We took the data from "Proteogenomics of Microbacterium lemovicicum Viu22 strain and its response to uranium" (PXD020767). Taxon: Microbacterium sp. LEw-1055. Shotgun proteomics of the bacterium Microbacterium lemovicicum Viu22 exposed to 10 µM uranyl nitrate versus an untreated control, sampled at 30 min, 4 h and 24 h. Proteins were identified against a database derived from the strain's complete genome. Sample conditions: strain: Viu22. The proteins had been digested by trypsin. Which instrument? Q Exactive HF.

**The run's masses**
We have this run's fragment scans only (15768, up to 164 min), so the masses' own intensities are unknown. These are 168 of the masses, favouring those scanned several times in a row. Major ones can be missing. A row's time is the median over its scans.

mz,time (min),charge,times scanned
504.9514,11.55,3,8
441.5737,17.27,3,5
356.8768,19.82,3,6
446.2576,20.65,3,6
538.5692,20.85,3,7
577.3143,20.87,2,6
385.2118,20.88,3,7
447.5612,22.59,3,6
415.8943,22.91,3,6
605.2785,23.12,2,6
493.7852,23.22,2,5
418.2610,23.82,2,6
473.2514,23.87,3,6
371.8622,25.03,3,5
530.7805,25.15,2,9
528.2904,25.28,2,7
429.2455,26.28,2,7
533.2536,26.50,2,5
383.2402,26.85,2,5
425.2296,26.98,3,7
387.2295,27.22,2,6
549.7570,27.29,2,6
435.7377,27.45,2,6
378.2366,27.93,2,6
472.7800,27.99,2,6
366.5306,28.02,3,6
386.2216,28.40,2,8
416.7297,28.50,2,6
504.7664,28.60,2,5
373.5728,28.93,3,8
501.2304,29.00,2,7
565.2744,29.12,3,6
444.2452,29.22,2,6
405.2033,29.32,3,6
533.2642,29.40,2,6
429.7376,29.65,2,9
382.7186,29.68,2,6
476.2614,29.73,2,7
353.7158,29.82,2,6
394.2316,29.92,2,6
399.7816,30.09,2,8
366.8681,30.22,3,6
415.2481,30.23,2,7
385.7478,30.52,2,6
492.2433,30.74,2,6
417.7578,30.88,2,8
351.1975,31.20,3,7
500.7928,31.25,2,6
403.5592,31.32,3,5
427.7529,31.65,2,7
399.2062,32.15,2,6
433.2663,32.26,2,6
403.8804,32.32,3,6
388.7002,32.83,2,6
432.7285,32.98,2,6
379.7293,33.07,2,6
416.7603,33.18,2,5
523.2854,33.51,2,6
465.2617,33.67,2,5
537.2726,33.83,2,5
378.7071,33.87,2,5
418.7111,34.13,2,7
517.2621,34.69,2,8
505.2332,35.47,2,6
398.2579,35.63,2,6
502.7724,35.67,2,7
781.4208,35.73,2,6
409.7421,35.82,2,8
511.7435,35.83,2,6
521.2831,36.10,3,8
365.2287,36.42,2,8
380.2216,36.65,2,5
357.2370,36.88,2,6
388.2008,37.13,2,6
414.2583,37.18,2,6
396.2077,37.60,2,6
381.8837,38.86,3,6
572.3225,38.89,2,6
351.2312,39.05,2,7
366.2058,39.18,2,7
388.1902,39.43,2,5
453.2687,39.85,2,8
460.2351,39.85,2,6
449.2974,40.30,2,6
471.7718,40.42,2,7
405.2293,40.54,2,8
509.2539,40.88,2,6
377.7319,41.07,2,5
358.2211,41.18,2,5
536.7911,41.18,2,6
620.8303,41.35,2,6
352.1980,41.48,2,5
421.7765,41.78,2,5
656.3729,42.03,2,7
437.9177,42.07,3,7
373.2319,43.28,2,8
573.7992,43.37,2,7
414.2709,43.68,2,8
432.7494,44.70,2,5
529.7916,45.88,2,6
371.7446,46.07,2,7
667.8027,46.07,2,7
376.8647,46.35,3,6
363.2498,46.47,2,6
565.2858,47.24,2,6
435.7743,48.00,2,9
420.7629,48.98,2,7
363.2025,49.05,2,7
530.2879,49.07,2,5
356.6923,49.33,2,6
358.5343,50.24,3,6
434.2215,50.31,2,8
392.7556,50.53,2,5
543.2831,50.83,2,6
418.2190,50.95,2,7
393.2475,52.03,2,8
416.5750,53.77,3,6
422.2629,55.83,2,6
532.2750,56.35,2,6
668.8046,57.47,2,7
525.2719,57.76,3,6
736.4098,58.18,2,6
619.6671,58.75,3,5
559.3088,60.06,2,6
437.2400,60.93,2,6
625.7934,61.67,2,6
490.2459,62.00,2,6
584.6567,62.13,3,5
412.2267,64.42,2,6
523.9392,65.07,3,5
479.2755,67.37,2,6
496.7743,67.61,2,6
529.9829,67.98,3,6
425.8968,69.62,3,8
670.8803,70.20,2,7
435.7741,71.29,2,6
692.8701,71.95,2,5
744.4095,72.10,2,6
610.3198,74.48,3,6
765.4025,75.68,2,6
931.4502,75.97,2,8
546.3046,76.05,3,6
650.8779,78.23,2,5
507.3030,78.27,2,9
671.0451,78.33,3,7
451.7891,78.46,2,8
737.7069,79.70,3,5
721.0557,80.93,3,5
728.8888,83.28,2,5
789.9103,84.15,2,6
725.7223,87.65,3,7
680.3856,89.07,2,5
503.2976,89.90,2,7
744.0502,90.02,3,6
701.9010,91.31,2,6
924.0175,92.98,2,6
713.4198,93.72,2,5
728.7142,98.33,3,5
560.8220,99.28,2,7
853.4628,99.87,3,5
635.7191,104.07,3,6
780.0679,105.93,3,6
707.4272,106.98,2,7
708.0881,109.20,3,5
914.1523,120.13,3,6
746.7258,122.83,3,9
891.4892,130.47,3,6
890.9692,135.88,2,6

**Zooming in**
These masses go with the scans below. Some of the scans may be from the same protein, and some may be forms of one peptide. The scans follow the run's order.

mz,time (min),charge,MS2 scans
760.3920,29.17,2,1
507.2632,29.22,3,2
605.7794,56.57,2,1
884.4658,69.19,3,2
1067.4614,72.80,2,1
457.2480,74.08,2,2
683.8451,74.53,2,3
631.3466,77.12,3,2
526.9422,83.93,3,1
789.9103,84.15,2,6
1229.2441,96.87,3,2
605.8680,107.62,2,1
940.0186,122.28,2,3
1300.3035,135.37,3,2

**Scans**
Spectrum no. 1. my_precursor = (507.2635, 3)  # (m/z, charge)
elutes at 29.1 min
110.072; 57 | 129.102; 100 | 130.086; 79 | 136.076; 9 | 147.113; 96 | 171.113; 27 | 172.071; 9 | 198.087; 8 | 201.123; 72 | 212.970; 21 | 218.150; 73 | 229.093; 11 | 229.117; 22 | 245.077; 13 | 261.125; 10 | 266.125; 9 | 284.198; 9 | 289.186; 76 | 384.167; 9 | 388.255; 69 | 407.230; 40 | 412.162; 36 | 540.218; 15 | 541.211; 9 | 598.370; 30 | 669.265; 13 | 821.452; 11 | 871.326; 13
Matches:
#1 VEEGGNLANKTPYK	90%
Peak annotations: 129.10 y1-H2O, 147.11 y1, 130.09 y1-NH3, 201.12 a2, 407.23 y3, 229.12 b2, 229.09 int(GGN), 821.45 y7, 136.08 Y immonium

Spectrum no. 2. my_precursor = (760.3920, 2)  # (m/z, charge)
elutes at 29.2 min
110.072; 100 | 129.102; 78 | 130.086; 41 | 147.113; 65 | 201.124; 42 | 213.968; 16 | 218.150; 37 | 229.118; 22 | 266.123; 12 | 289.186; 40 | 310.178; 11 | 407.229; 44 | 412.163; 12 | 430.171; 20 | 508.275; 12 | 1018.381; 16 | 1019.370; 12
The same neutral mass as scan 1, at another charge and at about the same time. Shared peaks include that scan's b2, y1 and y3.
Matches:
#1 VEEGGNLANKTPYK	90%
Peak annotations: 129.10 y1-H2O, 147.11 y1, 407.23 y3, 201.12 a2, 130.09 y1-NH3, 229.12 b2, 508.28 y4, 310.18 y2

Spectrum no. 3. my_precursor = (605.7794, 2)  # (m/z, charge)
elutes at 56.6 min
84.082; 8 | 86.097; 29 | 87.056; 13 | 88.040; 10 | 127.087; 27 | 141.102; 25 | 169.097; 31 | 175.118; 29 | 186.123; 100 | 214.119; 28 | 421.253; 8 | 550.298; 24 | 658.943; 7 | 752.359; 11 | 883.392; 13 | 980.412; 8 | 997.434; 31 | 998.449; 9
Matches:
#1 NVNMSDEFVR	99%
Peak annotations: 186.12 a2, 997.43 y8, 175.12 y1, 214.12 b2, 550.30 y4, 87.06 a1, 883.39 y7, 752.36 y6, 88.04 D immonium, 421.25 y3, 980.41 y8-NH3

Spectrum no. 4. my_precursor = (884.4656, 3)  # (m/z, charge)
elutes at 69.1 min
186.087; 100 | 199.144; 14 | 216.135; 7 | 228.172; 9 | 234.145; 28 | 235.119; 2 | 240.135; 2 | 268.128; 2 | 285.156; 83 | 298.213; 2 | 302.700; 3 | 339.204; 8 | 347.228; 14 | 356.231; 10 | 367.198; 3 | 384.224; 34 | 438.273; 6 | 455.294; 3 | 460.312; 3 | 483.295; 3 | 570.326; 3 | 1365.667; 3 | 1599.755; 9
Matches: unknown

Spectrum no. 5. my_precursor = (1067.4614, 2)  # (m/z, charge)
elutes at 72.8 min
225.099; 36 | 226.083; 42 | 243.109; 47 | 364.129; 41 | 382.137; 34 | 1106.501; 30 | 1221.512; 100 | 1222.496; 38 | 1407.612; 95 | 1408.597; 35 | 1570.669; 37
Matches:
#1 QNSSFYSVDSEEGAWNTGR	90%
Peak annotations: 1221.51 y11, 1407.61 y13, 243.11 b2, 226.08 b2-NH3, 1570.67 y14, 225.10 b2-H2O, 1106.50 y10

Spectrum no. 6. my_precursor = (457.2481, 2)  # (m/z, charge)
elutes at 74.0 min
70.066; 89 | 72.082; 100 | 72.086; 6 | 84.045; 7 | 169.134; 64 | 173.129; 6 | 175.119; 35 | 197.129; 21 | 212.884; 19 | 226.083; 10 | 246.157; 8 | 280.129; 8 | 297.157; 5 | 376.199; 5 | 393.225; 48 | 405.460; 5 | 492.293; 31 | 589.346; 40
Matches:
#1 [-17.0265]-QNVPVFAR	99%
Peak annotations: 72.08 V immonium, 70.07 P immonium, 169.13 int(VP-CO), 393.23 y3, 589.35 y5, 175.12 y1, 492.29 y4, 197.13 int(VP), 226.08 b2, 246.16 y2, 84.05 a1, 376.20 y3-NH3, 297.16 a3

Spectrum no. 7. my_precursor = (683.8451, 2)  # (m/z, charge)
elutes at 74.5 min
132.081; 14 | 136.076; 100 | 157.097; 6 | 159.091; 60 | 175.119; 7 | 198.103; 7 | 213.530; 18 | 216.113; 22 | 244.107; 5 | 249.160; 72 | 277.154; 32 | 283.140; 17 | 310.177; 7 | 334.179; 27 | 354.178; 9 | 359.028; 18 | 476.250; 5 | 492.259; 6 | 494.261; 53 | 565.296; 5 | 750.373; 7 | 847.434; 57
Matches:
#1 YLGWPGQAPSYK	99%
Peak annotations: 136.08 Y immonium, 249.16 a2, 159.09 W immonium, 847.43 y8, 494.26 y4, 277.15 b2, 334.18 b3, 216.11 int(GW-CO), 283.14 int(PGQ), 354.18 int(PGQA), 310.18 y2, 750.37 y7, 565.30 y5, 244.11 int(GW), 476.25 y4-H2O

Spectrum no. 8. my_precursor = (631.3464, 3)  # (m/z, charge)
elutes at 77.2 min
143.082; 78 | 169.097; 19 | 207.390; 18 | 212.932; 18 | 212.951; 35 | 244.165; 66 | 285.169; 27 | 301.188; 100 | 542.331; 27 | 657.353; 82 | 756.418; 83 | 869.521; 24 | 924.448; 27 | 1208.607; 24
Matches:
#1 AADDAGRPVAVLVDLQGPK	90%
Peak annotations: 301.19 y3, 756.42 y7, 657.35 y6, 143.08 b2, 244.17 y2, 542.33 y5, 924.45 b10, 285.17 int(AGR), 869.52 y8

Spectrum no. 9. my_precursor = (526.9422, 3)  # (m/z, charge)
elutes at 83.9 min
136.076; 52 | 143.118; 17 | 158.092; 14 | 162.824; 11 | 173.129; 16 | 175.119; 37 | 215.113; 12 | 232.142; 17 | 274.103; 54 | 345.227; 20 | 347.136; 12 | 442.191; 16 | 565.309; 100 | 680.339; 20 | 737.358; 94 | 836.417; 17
Matches:
#1 SGEVLSVAVGDGYLGR	98%
Peak annotations: 565.31 y5, 737.36 y7, 274.10 b3, 136.08 Y immonium, 175.12 y1, 680.34 y6, 345.23 y3, 836.42 y8, 232.14 y2, 158.09 y1-NH3, 215.11 y2-NH3

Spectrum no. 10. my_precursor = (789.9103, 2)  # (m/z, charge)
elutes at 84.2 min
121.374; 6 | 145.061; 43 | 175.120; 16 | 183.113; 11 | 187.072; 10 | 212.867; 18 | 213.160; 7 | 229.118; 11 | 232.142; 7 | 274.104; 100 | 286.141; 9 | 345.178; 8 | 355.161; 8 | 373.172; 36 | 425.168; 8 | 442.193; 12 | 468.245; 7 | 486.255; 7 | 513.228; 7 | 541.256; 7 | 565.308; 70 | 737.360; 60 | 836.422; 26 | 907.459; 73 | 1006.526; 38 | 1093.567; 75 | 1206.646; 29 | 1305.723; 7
The same neutral mass as scan 9, at another charge and at about the same time. The peaks in common include that scan's b3, y1, y2, y5, y7 and y8.
Matches:
#1 SGEVLSVAVGDGYLGR	99%
Peak annotations: 274.10 b3, 1093.57 y11, 907.46 y9, 565.31 y5, 737.36 y7, 145.06 b2, 1006.53 y10, 373.17 b4, 1206.65 y12, 836.42 y8, 175.12 y1, 229.12 int(EV), 187.07 int(GE), 286.14 int(GEV), 345.18 a4, 355.16 b4-H2O, 213.16 int(VL), 232.14 y2, 486.26 b5, 468.25 b5-H2O, 1305.72 y13

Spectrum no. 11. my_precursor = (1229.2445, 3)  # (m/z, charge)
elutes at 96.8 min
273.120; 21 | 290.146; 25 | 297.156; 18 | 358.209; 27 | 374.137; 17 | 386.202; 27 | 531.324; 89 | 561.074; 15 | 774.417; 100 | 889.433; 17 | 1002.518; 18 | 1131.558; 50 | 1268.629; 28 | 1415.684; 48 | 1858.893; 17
Matches:
#1 GLSGAQFDGNGNYTFGLQEQSVFHEIDQDKIDR	90%
Peak annotations: 774.42 y6, 531.32 y4, 1131.56 y9, 1415.68 y11, 1268.63 y10, 358.21 a5, 386.20 b5, 290.15 y2, 273.12 y2-NH3, 297.16 b4-H2O, 1002.52 y8, 889.43 y7, 1858.89 y15

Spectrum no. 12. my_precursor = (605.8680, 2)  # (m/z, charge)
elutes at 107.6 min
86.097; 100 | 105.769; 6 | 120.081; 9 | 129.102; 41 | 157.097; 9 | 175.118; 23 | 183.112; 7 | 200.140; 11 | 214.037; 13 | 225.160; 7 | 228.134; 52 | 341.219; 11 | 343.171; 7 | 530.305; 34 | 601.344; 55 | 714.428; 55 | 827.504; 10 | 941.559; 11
Matches:
#1 GVLNLLAGLGQR	99%
Peak annotations: 86.10 L/I immonium, 714.43 y7, 601.34 y6, 228.13 int(LN), 129.10 a2, 530.31 y5, 175.12 y1, 200.14 int(LN-CO), 341.22 int(LNL), 941.56 y9, 827.50 y8, 157.10 b2, 343.17 y3-NH3

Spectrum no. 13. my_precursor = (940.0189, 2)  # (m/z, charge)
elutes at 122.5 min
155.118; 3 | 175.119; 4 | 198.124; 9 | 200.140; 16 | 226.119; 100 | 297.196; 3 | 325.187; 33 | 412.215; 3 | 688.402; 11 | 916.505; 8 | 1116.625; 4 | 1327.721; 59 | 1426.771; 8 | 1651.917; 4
Matches:
#1 NIPQVPNSLLDSLEALR	99%
Peak annotations: 226.12 int(PQ), 1327.72 y12, 325.19 b3, 200.14 a2, 688.40 y6, 198.12 int(PQ-CO), 916.51 y8, 1426.77 y13, 1116.63 y10, 1651.92 y15, 175.12 y1, 297.20 a3

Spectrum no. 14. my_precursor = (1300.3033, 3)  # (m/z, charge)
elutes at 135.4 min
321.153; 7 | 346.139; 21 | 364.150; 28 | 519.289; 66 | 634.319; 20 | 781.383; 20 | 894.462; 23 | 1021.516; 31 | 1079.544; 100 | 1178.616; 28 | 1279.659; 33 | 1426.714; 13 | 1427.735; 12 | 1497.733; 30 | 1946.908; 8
Matches:
#1 FTDLPGVQQHFNIPASTVDEEFFTVGQLFDGSSIR	90%
Peak annotations: 1079.54 y10, 519.29 y5, 1279.66 y12, 1497.73 b13, 364.15 b3, 1178.62 y11, 894.46 y8, 346.14 b3-H2O, 634.32 y6, 781.38 y7, 1426.71 y13, 1946.91 y17

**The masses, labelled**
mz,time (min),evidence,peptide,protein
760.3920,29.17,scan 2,VEEGGNLANKTPYK,a variant or close relative of glnA
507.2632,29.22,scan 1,VEEGGNLANKTPYK,a variant or close relative of glnA
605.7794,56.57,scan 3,NVNMSDEFVR,a variant or close relative of DUF885 domain-containing protein (A0A2T7WIQ5)
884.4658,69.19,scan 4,unknown,-
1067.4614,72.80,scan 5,QNSSFYSVDSEEGAWNTGR,glnA
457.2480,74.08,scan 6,[-17.0265]-QNVPVFAR,-
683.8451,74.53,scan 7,YLGWPGQAPSYK,DUF885 domain-containing protein (A0A2T7WIQ5)
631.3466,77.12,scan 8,AADDAGRPVAVLVDLQGPK,-
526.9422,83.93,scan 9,SGEVLSVAVGDGYLGR,-
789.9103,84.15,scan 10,SGEVLSVAVGDGYLGR,-
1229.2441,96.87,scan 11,GLSGAQFDGNGNYTFGLQEQSVFHEIDQDKIDR,-
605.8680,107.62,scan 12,GVLNLLAGLGQR,-
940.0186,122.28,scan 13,NIPQVPNSLLDSLEALR,glnA
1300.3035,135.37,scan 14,FTDLPGVQQHFNIPASTVDEEFFTVGQLFDGSSIR,glnA

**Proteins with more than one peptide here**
- Scans 1, 2, 5, 13 and 14: 4 peptides of Glutamine synthetase (glnA, A0A2T7W6B0, Microbacterium testaceum) or of its close relatives.
- Scans 3 and 7: 2 peptides of DUF885 domain-containing protein (DC432_09140, A0A2T7WIQ5, Microbacterium testaceum) or of its close relatives.